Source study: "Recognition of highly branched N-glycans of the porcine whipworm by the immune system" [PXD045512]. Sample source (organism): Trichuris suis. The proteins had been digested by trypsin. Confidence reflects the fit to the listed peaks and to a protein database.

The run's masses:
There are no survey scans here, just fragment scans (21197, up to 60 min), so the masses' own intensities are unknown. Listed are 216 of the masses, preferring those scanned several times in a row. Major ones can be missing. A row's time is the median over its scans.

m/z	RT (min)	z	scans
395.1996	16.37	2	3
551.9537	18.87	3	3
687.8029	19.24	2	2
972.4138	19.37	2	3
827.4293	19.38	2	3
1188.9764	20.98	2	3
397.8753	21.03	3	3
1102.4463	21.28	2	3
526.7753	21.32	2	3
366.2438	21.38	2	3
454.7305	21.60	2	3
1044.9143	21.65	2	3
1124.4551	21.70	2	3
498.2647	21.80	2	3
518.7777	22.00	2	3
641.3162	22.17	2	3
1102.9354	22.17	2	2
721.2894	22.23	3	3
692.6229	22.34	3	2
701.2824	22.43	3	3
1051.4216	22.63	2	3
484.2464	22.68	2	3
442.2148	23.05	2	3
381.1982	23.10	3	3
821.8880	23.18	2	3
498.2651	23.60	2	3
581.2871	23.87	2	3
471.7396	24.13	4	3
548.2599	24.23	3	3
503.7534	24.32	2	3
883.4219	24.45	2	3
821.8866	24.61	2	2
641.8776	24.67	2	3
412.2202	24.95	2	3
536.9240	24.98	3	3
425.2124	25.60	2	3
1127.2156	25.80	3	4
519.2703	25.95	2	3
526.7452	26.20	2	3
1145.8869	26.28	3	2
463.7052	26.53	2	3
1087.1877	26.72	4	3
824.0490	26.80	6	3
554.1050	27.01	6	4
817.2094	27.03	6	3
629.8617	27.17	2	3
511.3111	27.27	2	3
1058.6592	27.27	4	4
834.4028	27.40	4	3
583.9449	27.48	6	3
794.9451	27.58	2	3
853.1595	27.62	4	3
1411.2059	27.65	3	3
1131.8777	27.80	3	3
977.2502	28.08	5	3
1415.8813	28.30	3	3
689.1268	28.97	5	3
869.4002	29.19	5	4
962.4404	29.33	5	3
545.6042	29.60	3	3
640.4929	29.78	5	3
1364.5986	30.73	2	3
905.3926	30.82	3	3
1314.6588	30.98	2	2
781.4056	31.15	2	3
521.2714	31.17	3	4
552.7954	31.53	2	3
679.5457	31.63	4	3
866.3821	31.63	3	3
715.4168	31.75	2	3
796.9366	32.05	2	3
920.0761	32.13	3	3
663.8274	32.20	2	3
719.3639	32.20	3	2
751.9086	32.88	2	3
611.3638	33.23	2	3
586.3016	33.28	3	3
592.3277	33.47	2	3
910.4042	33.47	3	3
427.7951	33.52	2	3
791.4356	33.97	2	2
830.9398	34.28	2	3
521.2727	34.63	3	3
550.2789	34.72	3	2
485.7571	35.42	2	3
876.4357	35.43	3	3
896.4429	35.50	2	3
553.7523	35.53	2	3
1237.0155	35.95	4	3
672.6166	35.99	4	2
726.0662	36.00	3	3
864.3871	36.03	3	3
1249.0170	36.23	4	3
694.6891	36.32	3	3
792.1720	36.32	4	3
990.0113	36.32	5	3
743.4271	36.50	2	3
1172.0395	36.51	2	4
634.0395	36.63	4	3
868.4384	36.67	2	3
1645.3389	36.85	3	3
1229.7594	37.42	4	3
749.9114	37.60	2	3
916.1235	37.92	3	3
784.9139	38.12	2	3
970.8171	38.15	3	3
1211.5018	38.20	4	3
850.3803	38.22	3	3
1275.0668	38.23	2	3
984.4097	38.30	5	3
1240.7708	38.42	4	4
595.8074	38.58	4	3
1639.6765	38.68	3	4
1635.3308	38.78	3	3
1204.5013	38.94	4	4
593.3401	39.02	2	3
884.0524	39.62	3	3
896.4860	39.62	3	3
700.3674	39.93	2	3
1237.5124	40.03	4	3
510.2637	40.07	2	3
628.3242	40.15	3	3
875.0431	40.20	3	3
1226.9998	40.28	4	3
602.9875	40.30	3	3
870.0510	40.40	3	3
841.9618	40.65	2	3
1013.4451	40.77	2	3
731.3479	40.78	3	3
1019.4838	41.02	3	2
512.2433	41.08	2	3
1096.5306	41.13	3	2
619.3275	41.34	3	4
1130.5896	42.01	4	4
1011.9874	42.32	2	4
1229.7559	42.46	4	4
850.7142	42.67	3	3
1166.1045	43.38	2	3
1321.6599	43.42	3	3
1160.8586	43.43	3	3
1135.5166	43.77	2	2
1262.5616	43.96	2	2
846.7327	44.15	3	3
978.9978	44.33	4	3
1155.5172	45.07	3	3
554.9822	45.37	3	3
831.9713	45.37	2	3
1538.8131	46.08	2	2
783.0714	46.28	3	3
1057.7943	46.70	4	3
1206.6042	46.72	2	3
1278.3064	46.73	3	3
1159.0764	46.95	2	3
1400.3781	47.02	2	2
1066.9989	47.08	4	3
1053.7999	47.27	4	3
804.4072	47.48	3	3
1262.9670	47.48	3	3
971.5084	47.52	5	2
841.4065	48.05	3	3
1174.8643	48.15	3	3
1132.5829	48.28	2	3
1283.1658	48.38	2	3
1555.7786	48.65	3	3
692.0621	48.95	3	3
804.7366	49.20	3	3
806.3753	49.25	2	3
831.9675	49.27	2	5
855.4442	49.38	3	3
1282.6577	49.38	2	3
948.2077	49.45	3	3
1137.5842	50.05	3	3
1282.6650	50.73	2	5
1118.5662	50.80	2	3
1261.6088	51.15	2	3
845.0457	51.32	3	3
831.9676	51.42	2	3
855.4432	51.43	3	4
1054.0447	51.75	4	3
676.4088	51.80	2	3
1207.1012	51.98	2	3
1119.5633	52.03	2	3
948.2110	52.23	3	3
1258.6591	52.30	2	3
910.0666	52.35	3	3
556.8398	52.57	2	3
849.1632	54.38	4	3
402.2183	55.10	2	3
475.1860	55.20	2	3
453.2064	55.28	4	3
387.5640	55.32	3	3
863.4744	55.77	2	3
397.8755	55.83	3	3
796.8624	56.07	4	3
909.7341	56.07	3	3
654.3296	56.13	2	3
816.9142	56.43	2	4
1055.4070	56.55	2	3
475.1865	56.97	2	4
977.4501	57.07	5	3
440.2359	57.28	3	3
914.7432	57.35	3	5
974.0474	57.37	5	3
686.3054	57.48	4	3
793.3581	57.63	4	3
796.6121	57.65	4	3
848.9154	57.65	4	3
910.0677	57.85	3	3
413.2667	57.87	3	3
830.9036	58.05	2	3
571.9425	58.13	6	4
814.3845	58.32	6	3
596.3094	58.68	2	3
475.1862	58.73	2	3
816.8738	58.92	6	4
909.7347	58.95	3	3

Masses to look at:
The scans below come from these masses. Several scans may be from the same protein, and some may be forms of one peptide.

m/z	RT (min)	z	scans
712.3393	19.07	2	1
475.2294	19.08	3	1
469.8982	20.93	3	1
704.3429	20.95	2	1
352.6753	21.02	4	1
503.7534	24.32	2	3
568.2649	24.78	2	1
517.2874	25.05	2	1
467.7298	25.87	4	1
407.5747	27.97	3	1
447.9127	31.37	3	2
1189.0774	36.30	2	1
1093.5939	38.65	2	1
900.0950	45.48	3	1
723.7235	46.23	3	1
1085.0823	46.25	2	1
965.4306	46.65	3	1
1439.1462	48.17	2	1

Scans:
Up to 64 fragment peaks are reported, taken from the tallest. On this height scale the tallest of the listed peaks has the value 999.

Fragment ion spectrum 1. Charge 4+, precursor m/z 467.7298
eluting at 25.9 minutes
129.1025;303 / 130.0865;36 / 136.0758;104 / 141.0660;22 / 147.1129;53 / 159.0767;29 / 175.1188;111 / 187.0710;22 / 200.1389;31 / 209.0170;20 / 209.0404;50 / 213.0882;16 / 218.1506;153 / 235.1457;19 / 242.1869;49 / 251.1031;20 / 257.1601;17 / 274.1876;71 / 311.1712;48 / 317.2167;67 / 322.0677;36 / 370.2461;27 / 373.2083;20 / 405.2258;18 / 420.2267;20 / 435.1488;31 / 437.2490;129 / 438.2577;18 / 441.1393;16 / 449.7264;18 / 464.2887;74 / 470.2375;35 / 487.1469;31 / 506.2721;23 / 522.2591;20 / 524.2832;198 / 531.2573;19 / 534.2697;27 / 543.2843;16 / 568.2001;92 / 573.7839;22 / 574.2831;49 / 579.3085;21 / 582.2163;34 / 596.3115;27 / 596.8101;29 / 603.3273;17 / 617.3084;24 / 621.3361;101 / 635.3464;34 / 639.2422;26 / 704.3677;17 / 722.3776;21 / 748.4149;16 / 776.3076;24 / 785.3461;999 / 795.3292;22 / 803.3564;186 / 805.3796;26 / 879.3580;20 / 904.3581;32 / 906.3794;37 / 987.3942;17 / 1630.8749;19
Call: no reliable match

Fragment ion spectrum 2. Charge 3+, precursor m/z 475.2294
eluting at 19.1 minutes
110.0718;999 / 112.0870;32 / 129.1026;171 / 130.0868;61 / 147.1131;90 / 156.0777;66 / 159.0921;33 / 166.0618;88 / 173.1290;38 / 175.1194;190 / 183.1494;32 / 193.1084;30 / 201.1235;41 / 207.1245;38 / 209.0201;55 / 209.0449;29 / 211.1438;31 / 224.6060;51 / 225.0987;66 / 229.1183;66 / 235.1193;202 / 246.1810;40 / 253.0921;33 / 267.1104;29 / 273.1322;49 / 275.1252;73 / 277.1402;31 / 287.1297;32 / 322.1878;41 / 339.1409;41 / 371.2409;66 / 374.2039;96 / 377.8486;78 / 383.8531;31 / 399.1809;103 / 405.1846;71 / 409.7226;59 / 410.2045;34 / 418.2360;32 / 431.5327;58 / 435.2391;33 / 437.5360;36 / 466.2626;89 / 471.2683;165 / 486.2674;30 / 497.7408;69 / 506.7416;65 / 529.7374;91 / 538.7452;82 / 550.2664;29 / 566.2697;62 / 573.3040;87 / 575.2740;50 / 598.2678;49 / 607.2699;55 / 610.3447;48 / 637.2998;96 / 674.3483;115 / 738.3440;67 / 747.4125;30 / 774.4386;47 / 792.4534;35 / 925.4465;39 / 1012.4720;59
Call: IPHSGGHTSDM(+15.99)LR
Chance of being right: 0.99
Fragment ions:
110.07 → immonium H
112.09 → immonium R-NH3
175.12 → y1
183.15 → a2
211.14 → b2
339.14 → internal HSGG
371.24 → y3-CH4SO
405.18 → y11^3
435.24 → b4
437.54 → y12^3
486.27 → y4-CH4SO
506.74 → y10-CH4SO^2
529.74 → y10-H2O^2
538.75 → y10^2
550.27 → y4
573.30 → y5-CH4SO
575.27 → y11-CH4SO^2
598.27 → y11-H2O^2
607.27 → y11^2
637.30 → y5
674.35 → y6-CH4SO
738.34 → y6
925.45 → y9-CH4SO

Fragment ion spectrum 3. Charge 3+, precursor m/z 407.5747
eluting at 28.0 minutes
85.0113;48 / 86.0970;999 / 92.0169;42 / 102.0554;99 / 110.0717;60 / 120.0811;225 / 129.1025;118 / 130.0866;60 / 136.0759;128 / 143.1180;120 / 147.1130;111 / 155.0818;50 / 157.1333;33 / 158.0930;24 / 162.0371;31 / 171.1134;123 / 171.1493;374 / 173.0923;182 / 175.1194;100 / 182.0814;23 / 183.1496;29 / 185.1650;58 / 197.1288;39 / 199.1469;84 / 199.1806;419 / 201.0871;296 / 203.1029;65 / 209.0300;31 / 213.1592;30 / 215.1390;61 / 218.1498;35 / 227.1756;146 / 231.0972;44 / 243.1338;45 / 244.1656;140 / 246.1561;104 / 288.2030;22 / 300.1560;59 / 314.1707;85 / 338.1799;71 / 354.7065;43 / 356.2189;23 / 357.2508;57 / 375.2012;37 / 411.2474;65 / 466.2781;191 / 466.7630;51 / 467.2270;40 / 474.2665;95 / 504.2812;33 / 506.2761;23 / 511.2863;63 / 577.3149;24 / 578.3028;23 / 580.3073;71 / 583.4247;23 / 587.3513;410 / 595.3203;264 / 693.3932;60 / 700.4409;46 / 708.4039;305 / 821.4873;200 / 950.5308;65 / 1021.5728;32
Call: VVAELLEYRK picked at isotope +1
Chance of being right: 0.99
Fragment ions:
86.10 → immonium L/I
102.06 → immonium E
129.10 → y1-H2O
130.09 → y1-NH3
136.08 → immonium Y
143.12 → internal VA-CO
147.11 → y1
171.11 → internal VA
171.15 → a2
173.09 → internal AE-CO
199.15 → b2
199.18 → internal LL-CO
201.09 → internal AE
215.14 → internal EL-CO
227.18 → internal LL
243.13 → internal EL
300.16 → internal VAE
314.17 → internal AEL
354.71 → y5^2
356.22 → internal ELL
411.25 → y6^2
466.28 → y3
466.76 → y7-H2O^2
511.29 → y8^2
577.31 → y4-H2O
595.32 → y4
708.40 → y5
821.49 → y6
950.53 → y7
1021.57 → y8

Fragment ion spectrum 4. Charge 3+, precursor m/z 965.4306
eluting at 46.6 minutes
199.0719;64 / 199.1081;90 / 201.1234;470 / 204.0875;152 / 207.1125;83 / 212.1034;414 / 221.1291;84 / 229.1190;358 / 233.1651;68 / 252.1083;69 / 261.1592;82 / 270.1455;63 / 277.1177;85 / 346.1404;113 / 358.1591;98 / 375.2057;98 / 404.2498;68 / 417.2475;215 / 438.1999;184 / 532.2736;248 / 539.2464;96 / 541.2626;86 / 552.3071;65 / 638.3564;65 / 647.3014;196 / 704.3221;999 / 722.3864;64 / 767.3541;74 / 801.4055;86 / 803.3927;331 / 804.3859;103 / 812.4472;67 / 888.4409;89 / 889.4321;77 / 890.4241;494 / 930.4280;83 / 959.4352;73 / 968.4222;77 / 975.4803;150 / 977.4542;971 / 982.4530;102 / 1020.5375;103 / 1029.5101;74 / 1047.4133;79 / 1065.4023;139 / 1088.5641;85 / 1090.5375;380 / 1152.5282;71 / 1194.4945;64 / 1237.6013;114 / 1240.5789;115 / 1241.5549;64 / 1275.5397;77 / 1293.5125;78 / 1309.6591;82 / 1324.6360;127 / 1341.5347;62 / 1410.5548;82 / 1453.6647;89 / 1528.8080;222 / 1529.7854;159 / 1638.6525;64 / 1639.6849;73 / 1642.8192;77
Call: EVPNPETYM(+15.99)DTFESFLSSVGDDLER picked at isotope +1
Chance of being right: 0.95
Fragment ions:
201.12 → a2
212.10 → internal PN
229.12 → b2
233.17 → internal FL-CO
261.16 → internal FL
277.12 → internal FE
358.16 → internal DLE
417.25 → y3
438.20 → internal PNPE
532.27 → y4
539.25 → internal PNPET
647.30 → y5
704.32 → y6
767.35 → b7
803.39 → y7
890.42 → y8
930.43 → b8
959.44 → precursor-NH3^3
977.45 → y9
1090.54 → y10
1237.60 → y11
1275.54 → b11-H2O
1293.51 → b11
1324.64 → y12
1453.66 → y13
1638.65 → b14-H2O

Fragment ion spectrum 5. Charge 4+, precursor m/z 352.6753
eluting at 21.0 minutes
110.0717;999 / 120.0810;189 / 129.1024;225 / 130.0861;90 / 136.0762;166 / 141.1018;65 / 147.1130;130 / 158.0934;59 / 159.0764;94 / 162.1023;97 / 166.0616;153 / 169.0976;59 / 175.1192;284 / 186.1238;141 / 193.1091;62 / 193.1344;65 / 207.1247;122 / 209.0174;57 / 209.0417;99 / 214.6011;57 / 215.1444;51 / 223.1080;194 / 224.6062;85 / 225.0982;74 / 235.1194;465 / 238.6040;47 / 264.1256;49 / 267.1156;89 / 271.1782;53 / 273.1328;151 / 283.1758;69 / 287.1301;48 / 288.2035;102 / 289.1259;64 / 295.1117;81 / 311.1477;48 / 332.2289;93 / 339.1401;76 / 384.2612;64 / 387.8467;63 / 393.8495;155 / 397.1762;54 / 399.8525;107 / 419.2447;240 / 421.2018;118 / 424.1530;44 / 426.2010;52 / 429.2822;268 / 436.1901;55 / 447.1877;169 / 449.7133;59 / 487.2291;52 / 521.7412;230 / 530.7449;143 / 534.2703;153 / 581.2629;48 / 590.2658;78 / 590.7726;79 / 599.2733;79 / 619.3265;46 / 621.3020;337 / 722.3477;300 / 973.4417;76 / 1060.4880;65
Relative to scan 2, this peptide measures about 15.99 Da lighter. The peaks in common include that scan's y1. Moved by the same mass, divided by the ion's charge: that scan's y4 to 534.27, y5 to 621.30, y6 to 722.35, y10^2 to 530.74, y11^2 to 599.27.
Call: IPHSGGHTSDMLR
Chance of being right: 0.99
Fragment ions:
110.07 → immonium H
158.09 → y1-NH3
175.12 → y1
193.13 → b2-H2O
207.12 → internal PH-CO
225.10 → internal HS
235.12 → internal PH
271.18 → y2-NH3
288.20 → y2
339.14 → internal HSGG
399.85 → y11^3
419.24 → y3
421.20 → y7-H2O^2
436.19 → internal PHSGG
447.19 → internal SDML
449.71 → y8-H2O^2
487.23 → y9^2
521.74 → y10-H2O^2
530.74 → y10^2
534.27 → y4
590.27 → y11-H2O^2
590.77 → y11-H2O^2 M+1
599.27 → y11^2
621.30 → y5
722.35 → y6
973.44 → y9
1060.49 → y10

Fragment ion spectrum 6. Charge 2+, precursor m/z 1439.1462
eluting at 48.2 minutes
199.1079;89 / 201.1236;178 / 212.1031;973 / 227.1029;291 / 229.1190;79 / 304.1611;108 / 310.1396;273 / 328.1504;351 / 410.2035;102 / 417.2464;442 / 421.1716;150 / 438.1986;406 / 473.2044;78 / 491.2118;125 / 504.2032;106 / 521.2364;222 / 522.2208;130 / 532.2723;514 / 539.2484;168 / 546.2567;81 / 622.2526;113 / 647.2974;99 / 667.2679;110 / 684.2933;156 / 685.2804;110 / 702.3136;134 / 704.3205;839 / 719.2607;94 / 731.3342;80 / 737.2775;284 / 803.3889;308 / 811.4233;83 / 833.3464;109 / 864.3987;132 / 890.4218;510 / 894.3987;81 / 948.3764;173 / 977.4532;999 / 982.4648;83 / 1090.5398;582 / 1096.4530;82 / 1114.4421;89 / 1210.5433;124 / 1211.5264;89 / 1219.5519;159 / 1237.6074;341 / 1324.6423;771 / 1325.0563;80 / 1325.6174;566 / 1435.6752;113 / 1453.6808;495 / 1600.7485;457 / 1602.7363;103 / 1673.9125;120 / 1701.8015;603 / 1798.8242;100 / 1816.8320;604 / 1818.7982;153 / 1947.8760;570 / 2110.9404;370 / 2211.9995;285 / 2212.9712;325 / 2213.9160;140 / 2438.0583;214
Call: EVPNPETYMDTFESFLSSVGDDLER
Chance of being right: 0.99
Fragment ions:
199.11 → internal PE-CO
201.12 → a2
212.10 → internal PN
227.10 → internal PE
229.12 → b2
304.16 → y2
310.14 → internal PET-H2O
328.15 → internal PET
417.25 → y3
438.20 → internal PNPE
491.21 → internal PETY
532.27 → y4
539.25 → internal PNPET
622.25 → internal PETYM
647.30 → y5
702.31 → internal PNPETY
704.32 → y6
737.28 → internal PETYMD
803.39 → y7
890.42 → y8
977.45 → y9
1090.54 → y10
1210.54 → y21-H2O^2
1219.55 → y21^2
1237.61 → y11
1324.64 → y12
1435.68 → y13-H2O
1453.68 → y13
1600.75 → y14
1701.80 → y15
1798.82 → y16-H2O
1816.83 → y16
1947.88 → y17
2110.94 → y18
2212.00 → y19
2212.97 → b20-H2O
2438.06 → y21

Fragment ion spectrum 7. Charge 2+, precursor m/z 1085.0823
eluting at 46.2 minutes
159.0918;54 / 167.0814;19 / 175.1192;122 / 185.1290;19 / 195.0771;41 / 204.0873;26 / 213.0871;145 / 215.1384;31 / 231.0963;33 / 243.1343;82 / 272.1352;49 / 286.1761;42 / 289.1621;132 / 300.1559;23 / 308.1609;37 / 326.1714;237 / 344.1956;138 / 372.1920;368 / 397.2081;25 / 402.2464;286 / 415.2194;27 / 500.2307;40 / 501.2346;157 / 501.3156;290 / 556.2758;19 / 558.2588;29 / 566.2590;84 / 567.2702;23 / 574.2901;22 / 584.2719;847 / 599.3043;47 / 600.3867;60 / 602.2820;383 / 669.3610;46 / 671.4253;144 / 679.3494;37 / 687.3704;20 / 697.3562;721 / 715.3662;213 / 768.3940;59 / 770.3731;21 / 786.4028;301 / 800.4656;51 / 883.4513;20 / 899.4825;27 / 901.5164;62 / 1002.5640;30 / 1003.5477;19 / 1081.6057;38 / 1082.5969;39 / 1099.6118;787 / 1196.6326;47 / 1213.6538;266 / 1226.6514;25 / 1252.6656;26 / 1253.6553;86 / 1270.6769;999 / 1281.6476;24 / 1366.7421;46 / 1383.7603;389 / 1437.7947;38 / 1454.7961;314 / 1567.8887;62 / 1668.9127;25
Call: (-17.03)-QFIETLALGNPTTEAVVLNR
Chance of being right: 0.99
Fragment ions:
175.12 → y1
185.13 → internal LA
213.09 → internal ET-H2O
215.14 → internal TL
231.10 → internal ET
243.13 → internal IE
272.14 → y2-NH3
286.18 → internal TLA
289.16 → y2
300.16 → internal PTT
344.20 → a3
372.19 → b3
402.25 → y3
415.22 → internal ETLA
501.23 → b4
501.32 → y4
574.29 → a5
584.27 → b5-H2O
599.30 → internal PTTEAV
600.39 → y5
602.28 → b5
671.43 → y6
687.37 → a6
697.36 → b6-H2O
715.37 → b6
768.39 → b7-H2O
786.40 → b7
800.47 → y7
899.48 → b8
901.52 → y8
1002.56 → y9
1081.61 → y10-H2O
1099.61 → y10
1196.63 → y11-NH3
1213.65 → y11
1252.67 → y12-H2O
1253.66 → y12-NH3
1270.68 → y12
1366.74 → y13-NH3
1383.76 → y13
1454.80 → y14
1567.89 → y15

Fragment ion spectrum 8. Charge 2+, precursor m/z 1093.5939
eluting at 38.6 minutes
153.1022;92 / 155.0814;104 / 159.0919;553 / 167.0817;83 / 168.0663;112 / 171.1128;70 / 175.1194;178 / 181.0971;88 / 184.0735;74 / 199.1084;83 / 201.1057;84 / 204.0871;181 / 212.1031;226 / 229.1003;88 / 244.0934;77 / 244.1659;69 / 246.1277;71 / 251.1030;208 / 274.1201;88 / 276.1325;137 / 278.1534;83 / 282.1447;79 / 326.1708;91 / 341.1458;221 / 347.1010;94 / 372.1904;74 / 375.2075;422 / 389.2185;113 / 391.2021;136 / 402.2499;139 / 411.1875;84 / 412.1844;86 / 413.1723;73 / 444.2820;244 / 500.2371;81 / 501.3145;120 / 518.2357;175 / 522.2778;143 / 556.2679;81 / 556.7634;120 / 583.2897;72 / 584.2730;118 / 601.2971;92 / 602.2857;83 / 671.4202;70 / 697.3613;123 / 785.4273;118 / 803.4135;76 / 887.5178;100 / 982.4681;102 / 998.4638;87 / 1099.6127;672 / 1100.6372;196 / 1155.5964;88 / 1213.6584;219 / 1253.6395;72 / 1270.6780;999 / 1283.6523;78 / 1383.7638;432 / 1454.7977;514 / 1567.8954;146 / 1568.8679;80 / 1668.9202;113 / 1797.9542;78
Against scan 7, the neutral mass is about 17.02 Da heavier. Shared peaks include that scan's y4, y6, y10, y11, y12, y13, y14 and y15. Moved by the same mass: scan 7's b3 to 389.22.
Call: QFIETLALGNPTTEAVVLNR
Chance of being right: 0.99
Fragment ions:
171.11 → internal LG
175.12 → y1
181.10 → internal PT-H2O
199.11 → internal PT
212.10 → internal NP
276.13 → b2
372.19 → b3-NH3
389.22 → b3
402.25 → y3
500.24 → internal PTTEA
501.31 → y4
601.30 → b5-H2O
602.29 → b5-NH3
671.42 → y6
785.43 → b7-H2O
1099.61 → y10
1213.66 → y11
1253.64 → y12-NH3
1270.68 → y12
1383.76 → y13
1454.80 → y14
1567.90 → y15
1668.92 → y16
1797.95 → y17

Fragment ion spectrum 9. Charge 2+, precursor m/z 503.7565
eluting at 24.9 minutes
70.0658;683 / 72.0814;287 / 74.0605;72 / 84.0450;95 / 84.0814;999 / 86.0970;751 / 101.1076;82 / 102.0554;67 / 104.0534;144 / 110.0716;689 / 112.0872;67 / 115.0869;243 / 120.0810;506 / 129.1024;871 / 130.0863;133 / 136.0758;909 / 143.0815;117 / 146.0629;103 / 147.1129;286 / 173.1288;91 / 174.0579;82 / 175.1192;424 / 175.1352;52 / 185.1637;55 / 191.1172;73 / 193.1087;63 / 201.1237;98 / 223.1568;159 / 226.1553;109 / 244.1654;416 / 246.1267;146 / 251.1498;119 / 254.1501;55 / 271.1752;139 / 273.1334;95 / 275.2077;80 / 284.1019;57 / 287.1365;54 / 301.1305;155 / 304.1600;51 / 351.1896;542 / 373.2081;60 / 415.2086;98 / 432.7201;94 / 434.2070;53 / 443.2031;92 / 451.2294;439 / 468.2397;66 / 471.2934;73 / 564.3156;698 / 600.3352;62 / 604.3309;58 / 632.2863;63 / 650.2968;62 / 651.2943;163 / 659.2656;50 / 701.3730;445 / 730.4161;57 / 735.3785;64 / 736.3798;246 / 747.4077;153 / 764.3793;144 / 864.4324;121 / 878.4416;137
Call: AAYHIFER
Chance of being right: 0.99
Fragment ions:
84.05 → immonium E-H2O
86.10 → immonium L/I
102.06 → immonium E
110.07 → immonium H
112.09 → immonium R-NH3
115.09 → a2
120.08 → immonium F
136.08 → immonium Y
143.08 → b2
175.12 → y1
223.16 → internal HI-CO
251.15 → internal HI
273.13 → internal YH-CO
287.14 → y2-NH3
301.13 → internal YH
304.16 → y2
351.19 → y5^2
415.21 → a4
432.72 → y6^2
434.21 → y3-NH3
443.20 → b4
451.23 → y3
468.24 → y7^2
564.32 → y4
701.37 → y5
864.43 → y6

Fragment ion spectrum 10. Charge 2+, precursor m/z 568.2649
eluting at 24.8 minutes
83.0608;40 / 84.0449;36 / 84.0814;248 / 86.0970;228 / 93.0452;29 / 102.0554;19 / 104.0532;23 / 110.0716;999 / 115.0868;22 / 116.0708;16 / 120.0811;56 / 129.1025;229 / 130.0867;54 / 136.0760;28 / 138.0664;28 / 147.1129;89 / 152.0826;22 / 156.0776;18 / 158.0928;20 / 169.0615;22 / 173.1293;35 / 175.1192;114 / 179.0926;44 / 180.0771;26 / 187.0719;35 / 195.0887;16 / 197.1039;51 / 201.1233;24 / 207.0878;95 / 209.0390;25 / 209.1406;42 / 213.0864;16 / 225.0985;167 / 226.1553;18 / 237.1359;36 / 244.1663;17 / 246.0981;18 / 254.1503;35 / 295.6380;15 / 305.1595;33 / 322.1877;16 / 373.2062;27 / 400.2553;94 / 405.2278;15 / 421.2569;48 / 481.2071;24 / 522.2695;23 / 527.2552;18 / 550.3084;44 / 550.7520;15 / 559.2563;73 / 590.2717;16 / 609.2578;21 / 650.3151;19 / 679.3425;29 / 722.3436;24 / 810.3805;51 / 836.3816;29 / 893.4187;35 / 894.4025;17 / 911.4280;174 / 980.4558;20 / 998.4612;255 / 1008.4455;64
Call: HSTMEEVFR
Chance of being right: 0.99
Fragment ions:
84.04 → immonium E-H2O
102.06 → immonium E
104.05 → immonium M
110.07 → immonium H
120.08 → immonium F
158.09 → y1-NH3
175.12 → y1
197.10 → a2
207.09 → b2-H2O
225.10 → b2
305.16 → y2-NH3
322.19 → y2
421.26 → y3
481.21 → b8^2
559.26 → precursor-H2O^2
679.34 → y5
810.38 → y6
893.42 → y7-H2O
894.40 → y7-NH3
911.43 → y7
980.46 → y8-H2O
998.46 → y8

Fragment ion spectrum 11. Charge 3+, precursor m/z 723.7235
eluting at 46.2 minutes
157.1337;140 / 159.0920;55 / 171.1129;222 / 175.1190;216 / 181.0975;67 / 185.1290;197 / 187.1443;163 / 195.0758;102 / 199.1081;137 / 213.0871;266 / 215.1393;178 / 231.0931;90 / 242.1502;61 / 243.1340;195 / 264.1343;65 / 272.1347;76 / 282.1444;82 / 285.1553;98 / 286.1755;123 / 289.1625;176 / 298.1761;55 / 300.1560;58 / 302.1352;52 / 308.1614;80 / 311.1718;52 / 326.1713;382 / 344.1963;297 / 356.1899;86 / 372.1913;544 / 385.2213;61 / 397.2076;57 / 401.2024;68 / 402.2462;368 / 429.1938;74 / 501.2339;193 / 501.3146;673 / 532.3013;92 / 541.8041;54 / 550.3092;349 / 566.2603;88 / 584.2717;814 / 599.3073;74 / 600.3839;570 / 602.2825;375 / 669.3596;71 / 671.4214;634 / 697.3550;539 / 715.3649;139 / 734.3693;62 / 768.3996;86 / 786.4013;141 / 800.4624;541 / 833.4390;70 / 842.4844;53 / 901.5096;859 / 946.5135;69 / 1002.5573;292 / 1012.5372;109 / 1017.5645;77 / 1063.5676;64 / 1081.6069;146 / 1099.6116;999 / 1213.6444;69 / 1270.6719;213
The same neutral mass as scan 7, in a different charge state and at about the same time. Recurring here: that scan's y5, y6, y7, y8, y9, y10, y11 and y12.
Call: (-17.03)-QFIETLALGNPTTEAVVLNR
Chance of being right: 0.99
Fragment ions:
157.13 → internal LA-CO
171.11 → internal LG
175.12 → y1
181.10 → internal PT-H2O
185.13 → internal LA
187.14 → internal TL-CO
199.11 → internal PT
215.14 → internal TL
242.15 → internal ALG
243.13 → internal IE
272.13 → y2-NH3
282.14 → internal PTT-H2O
285.16 → internal LGN
286.18 → internal TLA
289.16 → y2
300.16 → internal PTT
302.14 → internal TEA
344.20 → a3
356.19 → internal ALGN
372.19 → b3
385.22 → y3-NH3
401.20 → internal TEAV
402.25 → y3
501.23 → b4
501.31 → y4
550.31 → y10^2
584.27 → b5-H2O
599.31 → internal PTTEAV
600.38 → y5
602.28 → b5
671.42 → y6
697.36 → b6-H2O
715.36 → b6
768.40 → b7-H2O
786.40 → b7
800.46 → y7
901.51 → y8
1002.56 → y9
1081.61 → y10-H2O
1099.61 → y10
1213.64 → y11
1270.67 → y12

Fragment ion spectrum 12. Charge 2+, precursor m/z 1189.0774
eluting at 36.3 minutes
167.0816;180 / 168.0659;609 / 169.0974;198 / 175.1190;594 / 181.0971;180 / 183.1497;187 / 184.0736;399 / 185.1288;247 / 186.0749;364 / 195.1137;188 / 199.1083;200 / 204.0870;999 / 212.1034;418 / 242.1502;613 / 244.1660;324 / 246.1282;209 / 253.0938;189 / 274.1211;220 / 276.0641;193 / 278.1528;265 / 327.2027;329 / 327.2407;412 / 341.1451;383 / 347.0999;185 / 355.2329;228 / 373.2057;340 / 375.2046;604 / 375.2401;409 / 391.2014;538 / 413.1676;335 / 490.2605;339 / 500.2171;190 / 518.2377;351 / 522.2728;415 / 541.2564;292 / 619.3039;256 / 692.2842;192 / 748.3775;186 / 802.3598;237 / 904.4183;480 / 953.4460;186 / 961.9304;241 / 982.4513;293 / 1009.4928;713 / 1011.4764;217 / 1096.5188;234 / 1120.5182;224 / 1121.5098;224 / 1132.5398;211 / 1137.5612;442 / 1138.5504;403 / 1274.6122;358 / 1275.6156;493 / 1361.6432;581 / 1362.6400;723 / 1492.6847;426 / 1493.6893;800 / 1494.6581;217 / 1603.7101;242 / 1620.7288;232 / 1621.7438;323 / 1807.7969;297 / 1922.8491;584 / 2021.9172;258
Call: IAGIVDWQ(+0.98)MSHQGSFVEDLSR picked at isotope +1
Chance of being right: 0.90
Fragment ions:
175.12 → y1
185.13 → b2
242.15 → b3
327.24 → a4
355.23 → b4
375.24 → y3
490.26 → y4
619.30 → y5
802.36 → y14-H2O^2
904.42 → y15^2
961.93 → y16^2
1009.49 → y9
1096.52 → y19^2
1120.52 → y10-NH3
1137.56 → y10
1274.61 → y11
1275.62 → y11 M+1
1361.64 → y12
1362.64 → y12 M+1
1492.68 → y13
1493.69 → b14-H2O
1494.66 → b14-NH3
1603.71 → y14-H2O
1621.74 → y14
1807.80 → y15
1922.85 → y16
2021.92 → y17

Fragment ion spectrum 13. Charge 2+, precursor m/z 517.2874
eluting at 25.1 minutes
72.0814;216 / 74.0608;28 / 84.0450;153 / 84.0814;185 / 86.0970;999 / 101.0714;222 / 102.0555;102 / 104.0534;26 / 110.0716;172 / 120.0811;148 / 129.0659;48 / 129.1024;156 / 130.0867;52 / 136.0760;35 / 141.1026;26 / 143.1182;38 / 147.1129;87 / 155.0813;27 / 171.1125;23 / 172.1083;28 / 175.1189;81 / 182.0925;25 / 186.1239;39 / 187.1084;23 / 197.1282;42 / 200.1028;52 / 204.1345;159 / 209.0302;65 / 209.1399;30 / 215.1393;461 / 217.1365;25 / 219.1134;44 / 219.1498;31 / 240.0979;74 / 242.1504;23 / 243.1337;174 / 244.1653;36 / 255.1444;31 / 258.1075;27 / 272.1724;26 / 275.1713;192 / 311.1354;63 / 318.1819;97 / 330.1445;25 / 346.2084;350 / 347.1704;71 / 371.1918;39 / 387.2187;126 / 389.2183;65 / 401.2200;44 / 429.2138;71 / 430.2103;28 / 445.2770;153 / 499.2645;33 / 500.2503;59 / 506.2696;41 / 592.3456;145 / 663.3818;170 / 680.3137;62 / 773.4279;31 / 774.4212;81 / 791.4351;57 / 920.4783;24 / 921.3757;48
Call: LEQAFVAAGK
Chance of being right: 0.99
Fragment ions:
72.08 → immonium V
84.05 → immonium E-H2O
84.08 → immonium K-NH3
86.10 → immonium L/I
101.07 → immonium Q
102.06 → immonium E
120.08 → immonium F
129.07 → internal AG
129.10 → y1-H2O
130.09 → y1-NH3
143.12 → internal VA-CO
147.11 → y1
171.11 → internal VA
172.11 → internal QA-CO
186.12 → y2-H2O
187.11 → y2-NH3
200.10 → internal QA
204.13 → y2
215.14 → a2
219.11 → internal AF
240.10 → internal EQ-H2O
242.15 → internal VAA
243.13 → b2
258.11 → internal EQ
275.17 → y3
318.18 → internal AFV
346.21 → y4
347.17 → internal QAF
371.19 → b3
389.22 → internal AFVA
445.28 → y5
592.35 → y6
663.38 → y7
774.42 → y8-NH3
791.44 → y8
920.48 → y9

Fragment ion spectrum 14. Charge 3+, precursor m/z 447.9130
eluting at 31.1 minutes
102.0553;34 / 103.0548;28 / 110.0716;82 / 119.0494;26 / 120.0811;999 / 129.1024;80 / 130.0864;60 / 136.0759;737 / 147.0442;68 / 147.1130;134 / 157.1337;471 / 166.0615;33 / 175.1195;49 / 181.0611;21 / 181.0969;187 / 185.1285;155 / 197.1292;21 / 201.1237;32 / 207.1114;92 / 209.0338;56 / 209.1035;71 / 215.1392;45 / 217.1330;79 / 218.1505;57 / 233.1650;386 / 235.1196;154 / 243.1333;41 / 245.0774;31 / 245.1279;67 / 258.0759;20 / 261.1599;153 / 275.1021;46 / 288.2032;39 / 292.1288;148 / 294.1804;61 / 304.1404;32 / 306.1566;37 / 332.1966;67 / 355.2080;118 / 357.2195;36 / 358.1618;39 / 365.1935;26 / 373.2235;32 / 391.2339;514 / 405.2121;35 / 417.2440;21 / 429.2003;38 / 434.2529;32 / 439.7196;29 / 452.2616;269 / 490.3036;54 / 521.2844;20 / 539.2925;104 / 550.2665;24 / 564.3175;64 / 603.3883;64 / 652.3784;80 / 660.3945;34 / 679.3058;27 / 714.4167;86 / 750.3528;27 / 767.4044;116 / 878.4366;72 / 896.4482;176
Call: FLAIEDLSPHAK picked at isotope +1
Chance of being right: 0.99
Fragment ions:
102.06 → immonium E
110.07 → immonium H
120.08 → immonium F
129.10 → y1-H2O
130.09 → y1-NH3
147.11 → y1
157.13 → internal LA-CO
185.13 → internal LA
201.12 → y2-NH3
209.10 → internal HA
215.14 → internal IE-CO
218.15 → y2
233.17 → a2
235.12 → internal PH
243.13 → internal IE
245.08 → internal ED
261.16 → b2
306.16 → internal PHA
332.20 → b3
355.21 → y3
358.16 → internal IED
429.20 → internal AIED
434.25 → y4-H2O
439.72 → y8-H2O^2
452.26 → y4
521.28 → y5-H2O
539.29 → y5
652.38 → y6
767.40 → y7
878.44 → y8-H2O
896.45 → y8

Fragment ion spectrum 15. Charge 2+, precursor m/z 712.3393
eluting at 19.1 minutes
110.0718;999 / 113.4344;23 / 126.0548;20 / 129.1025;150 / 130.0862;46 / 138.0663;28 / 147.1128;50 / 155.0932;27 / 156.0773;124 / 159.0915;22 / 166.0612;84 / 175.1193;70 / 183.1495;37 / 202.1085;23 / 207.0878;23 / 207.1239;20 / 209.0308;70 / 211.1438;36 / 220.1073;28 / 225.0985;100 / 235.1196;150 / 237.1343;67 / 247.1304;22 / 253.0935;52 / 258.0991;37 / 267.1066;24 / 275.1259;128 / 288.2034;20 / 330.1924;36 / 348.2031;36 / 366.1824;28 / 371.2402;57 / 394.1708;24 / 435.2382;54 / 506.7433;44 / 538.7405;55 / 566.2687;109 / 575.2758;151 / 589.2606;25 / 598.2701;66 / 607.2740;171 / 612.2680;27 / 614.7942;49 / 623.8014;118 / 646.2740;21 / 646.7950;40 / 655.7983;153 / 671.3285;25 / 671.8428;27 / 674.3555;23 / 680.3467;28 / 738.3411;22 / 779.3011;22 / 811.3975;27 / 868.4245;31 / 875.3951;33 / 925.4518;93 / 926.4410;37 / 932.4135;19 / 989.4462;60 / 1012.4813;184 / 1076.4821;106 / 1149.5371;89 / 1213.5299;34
The same neutral mass as scan 2, in a different charge state and at about the same time. The peaks in common include that scan's b2, b4, y1, y6, y10^2 and y11^2.
Call: IPHSGGHTSDM(+15.99)LR
Chance of being right: 0.99
Fragment ions:
110.07 → immonium H
175.12 → y1
183.15 → a2
207.09 → internal HS-H2O
207.12 → internal PH-CO
211.14 → b2
225.10 → internal HS
235.12 → internal PH
288.20 → y2
330.19 → b3-H2O
348.20 → b3
371.24 → y3-CH4SO
435.24 → b4
506.74 → y10-CH4SO^2
538.74 → y10^2
575.28 → y11-CH4SO^2
598.27 → y11-H2O^2
607.27 → y11^2
623.80 → y12-CH4SO^2
646.80 → y12-H2O^2
655.80 → y12^2
738.34 → y6
868.42 → y8-CH4SO
875.40 → y7
925.45 → y9-CH4SO
932.41 → y8
989.45 → b10
1012.48 → y10-CH4SO
1076.48 → y10
1149.54 → y11-CH4SO
1213.53 → y11

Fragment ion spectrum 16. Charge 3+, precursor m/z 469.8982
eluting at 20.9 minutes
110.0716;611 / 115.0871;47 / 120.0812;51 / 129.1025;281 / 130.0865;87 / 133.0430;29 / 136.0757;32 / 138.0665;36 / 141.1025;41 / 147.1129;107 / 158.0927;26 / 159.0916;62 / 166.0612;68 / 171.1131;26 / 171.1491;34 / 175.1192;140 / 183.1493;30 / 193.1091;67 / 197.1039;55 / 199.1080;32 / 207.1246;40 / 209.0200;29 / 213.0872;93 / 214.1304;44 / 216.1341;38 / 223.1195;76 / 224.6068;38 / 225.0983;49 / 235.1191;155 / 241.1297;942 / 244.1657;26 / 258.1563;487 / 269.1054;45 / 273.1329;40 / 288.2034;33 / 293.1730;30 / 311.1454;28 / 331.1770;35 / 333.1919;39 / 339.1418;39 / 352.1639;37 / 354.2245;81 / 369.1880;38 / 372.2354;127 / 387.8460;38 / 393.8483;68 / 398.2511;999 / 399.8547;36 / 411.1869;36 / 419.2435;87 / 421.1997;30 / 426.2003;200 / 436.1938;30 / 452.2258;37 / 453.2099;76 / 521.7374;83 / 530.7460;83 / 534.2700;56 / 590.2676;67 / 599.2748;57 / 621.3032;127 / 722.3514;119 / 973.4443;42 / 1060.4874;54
The same neutral mass as scan 5, in a different charge state and at about the same time. Recurring here: that scan's y4, y5, y6, y9, y10, y10^2, y11^2 and y11^3.
Call: IPHSGGHTSDMLR
Chance of being right: 0.99
Fragment ions:
110.07 → immonium H
158.09 → y1-NH3
175.12 → y1
183.15 → a2
288.20 → y2
339.14 → internal HSGG
399.85 → y11^3
419.24 → y3
421.20 → y7-H2O^2
436.19 → internal PHSGG
521.74 → y10-H2O^2
530.75 → y10^2
534.27 → y4
590.27 → y11-H2O^2
599.27 → y11^2
621.30 → y5
722.35 → y6
973.44 → y9
1060.49 → y10

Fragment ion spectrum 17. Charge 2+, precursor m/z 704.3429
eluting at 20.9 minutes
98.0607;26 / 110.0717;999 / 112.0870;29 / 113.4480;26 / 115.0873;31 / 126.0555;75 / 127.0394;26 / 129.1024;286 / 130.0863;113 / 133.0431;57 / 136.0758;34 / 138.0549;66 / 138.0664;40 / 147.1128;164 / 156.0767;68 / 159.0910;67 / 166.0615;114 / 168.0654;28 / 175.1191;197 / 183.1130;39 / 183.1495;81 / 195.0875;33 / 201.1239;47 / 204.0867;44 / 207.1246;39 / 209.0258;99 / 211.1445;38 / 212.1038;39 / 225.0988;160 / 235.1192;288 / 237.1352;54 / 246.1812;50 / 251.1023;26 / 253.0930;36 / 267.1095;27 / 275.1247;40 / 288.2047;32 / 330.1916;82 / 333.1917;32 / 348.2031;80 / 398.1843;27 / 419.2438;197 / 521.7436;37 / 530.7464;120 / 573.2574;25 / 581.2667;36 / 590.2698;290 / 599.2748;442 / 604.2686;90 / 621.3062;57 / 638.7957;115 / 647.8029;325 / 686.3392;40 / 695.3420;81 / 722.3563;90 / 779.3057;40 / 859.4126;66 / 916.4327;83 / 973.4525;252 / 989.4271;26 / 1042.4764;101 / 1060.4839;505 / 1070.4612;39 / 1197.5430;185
The same neutral mass as scan 5, at another charge and at about the same time. Recurring here: that scan's y2, y3, y5, y6, y9, y10, y10^2 and y11^2.
Call: IPHSGGHTSDMLR
Chance of being right: 0.99
Fragment ions:
110.07 → immonium H
112.09 → immonium R-NH3
175.12 → y1
183.15 → a2
195.09 → internal GH
207.12 → internal PH-CO
211.14 → b2
225.10 → internal HS
235.12 → internal PH
288.20 → y2
330.19 → b3-H2O
348.20 → b3
419.24 → y3
521.74 → y10-H2O^2
530.75 → y10^2
573.26 → internal PHSGGH
590.27 → y11-H2O^2
599.27 → y11^2
621.31 → y5
638.80 → y12-H2O^2
647.80 → y12^2
686.34 → b7
695.34 → precursor-H2O^2
722.36 → y6
859.41 → y7
916.43 → y8
973.45 → y9
1042.48 → y10-H2O
1060.48 → y10
1197.54 → y11

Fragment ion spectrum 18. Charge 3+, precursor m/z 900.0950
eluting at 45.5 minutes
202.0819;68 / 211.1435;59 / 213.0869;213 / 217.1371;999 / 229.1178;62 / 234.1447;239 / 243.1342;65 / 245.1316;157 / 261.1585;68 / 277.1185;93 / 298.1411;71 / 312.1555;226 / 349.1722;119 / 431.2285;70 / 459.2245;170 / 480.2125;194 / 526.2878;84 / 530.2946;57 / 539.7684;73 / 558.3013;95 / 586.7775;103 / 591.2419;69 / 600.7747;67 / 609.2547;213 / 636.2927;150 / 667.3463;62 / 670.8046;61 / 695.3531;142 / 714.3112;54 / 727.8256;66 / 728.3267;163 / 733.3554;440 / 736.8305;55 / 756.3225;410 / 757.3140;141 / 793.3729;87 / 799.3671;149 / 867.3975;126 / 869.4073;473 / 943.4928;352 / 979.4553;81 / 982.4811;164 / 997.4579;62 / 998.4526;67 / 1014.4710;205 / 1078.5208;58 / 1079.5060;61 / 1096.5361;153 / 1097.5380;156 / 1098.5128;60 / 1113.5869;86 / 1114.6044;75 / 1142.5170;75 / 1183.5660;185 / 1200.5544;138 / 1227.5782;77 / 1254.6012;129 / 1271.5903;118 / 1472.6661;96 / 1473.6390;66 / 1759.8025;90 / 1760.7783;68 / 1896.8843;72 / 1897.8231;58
Call: MIPDVFVHGDFWASNILFEMDSK
Chance of being right: 0.99
Fragment ions:
202.08 → internal SN
211.14 → internal IP
213.09 → internal PD
217.14 → a2
234.14 → y2
245.13 → b2
261.16 → internal LF
277.12 → internal FE
312.16 → internal PDV
349.17 → y3
459.22 → internal PDVF
480.21 → y4
539.77 → y9-H2O^2
591.24 → y5-H2O
609.25 → y5
695.35 → internal PDVFVH
756.32 → y6
869.41 → y7
982.48 → y8
1078.52 → y9-H2O
1079.51 → y9-NH3
1096.54 → y9
1097.54 → y9 M+1
1183.57 → y10
1227.58 → y21^2
1254.60 → y11
1759.80 → y15

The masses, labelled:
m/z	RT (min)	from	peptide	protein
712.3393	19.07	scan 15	IPHSGGHTSDM(+15.99)LR	CHK kinase-like domain-containing protein (A0A085MEL8)
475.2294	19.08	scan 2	IPHSGGHTSDM(+15.99)LR	CHK kinase-like domain-containing protein (A0A085MEL8)
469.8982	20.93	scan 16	IPHSGGHTSDMLR	CHK kinase-like domain-containing protein (A0A085MEL8)
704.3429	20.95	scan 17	IPHSGGHTSDMLR	CHK kinase-like domain-containing protein (A0A085MEL8)
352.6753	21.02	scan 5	IPHSGGHTSDMLR	CHK kinase-like domain-containing protein (A0A085MEL8)
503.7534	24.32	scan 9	AAYHIFER	CHK kinase-like domain-containing protein (A0A085MEL8)
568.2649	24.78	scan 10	HSTMEEVFR	CHK kinase-like domain-containing protein (A0A085MEL8)
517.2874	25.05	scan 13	LEQAFVAAGK	CHK kinase-like domain-containing protein (A0A085MEL8)
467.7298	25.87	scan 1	no label	-
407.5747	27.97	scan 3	VVAELLEYRK picked at isotope +1	CHK kinase-like domain-containing protein (A0A085MEL8)
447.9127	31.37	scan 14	FLAIEDLSPHAK picked at isotope +1	CHK kinase-like domain-containing protein (A0A085MEL8)
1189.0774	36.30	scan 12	IAGIVDWQ(+0.98)MSHQGSFVEDLSR picked at isotope +1	CHK kinase-like domain-containing protein (A0A085MEL8)
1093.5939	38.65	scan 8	QFIETLALGNPTTEAVVLNR	CHK kinase-like domain-containing protein (A0A085MEL8)
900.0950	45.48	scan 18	MIPDVFVHGDFWASNILFEMDSK	CHK kinase-like domain-containing protein (A0A085MEL8)
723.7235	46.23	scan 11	(-17.03)-QFIETLALGNPTTEAVVLNR	CHK kinase-like domain-containing protein (A0A085MEL8)
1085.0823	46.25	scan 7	(-17.03)-QFIETLALGNPTTEAVVLNR	CHK kinase-like domain-containing protein (A0A085MEL8)
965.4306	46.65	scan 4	EVPNPETYM(+15.99)DTFESFLSSVGDDLER picked at isotope +1	CHK kinase-like domain-containing protein (A0A085MEL8)
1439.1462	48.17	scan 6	EVPNPETYMDTFESFLSSVGDDLER	CHK kinase-like domain-containing protein (A0A085MEL8)

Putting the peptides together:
- Scans 2, 3, 4, 5, 6, 7, 8, 9, 10, 11, 12, 13, 14, 15, 16, 17 and 18: 10 peptides of CHK kinase-like domain-containing protein (M513_03412, A0A085MEL8). These scans cover residues 19-28, 42-54, 142-153, 190-214, 307-339, 347-367, 379-387, 408-415 and 430-449 of its 463 residues.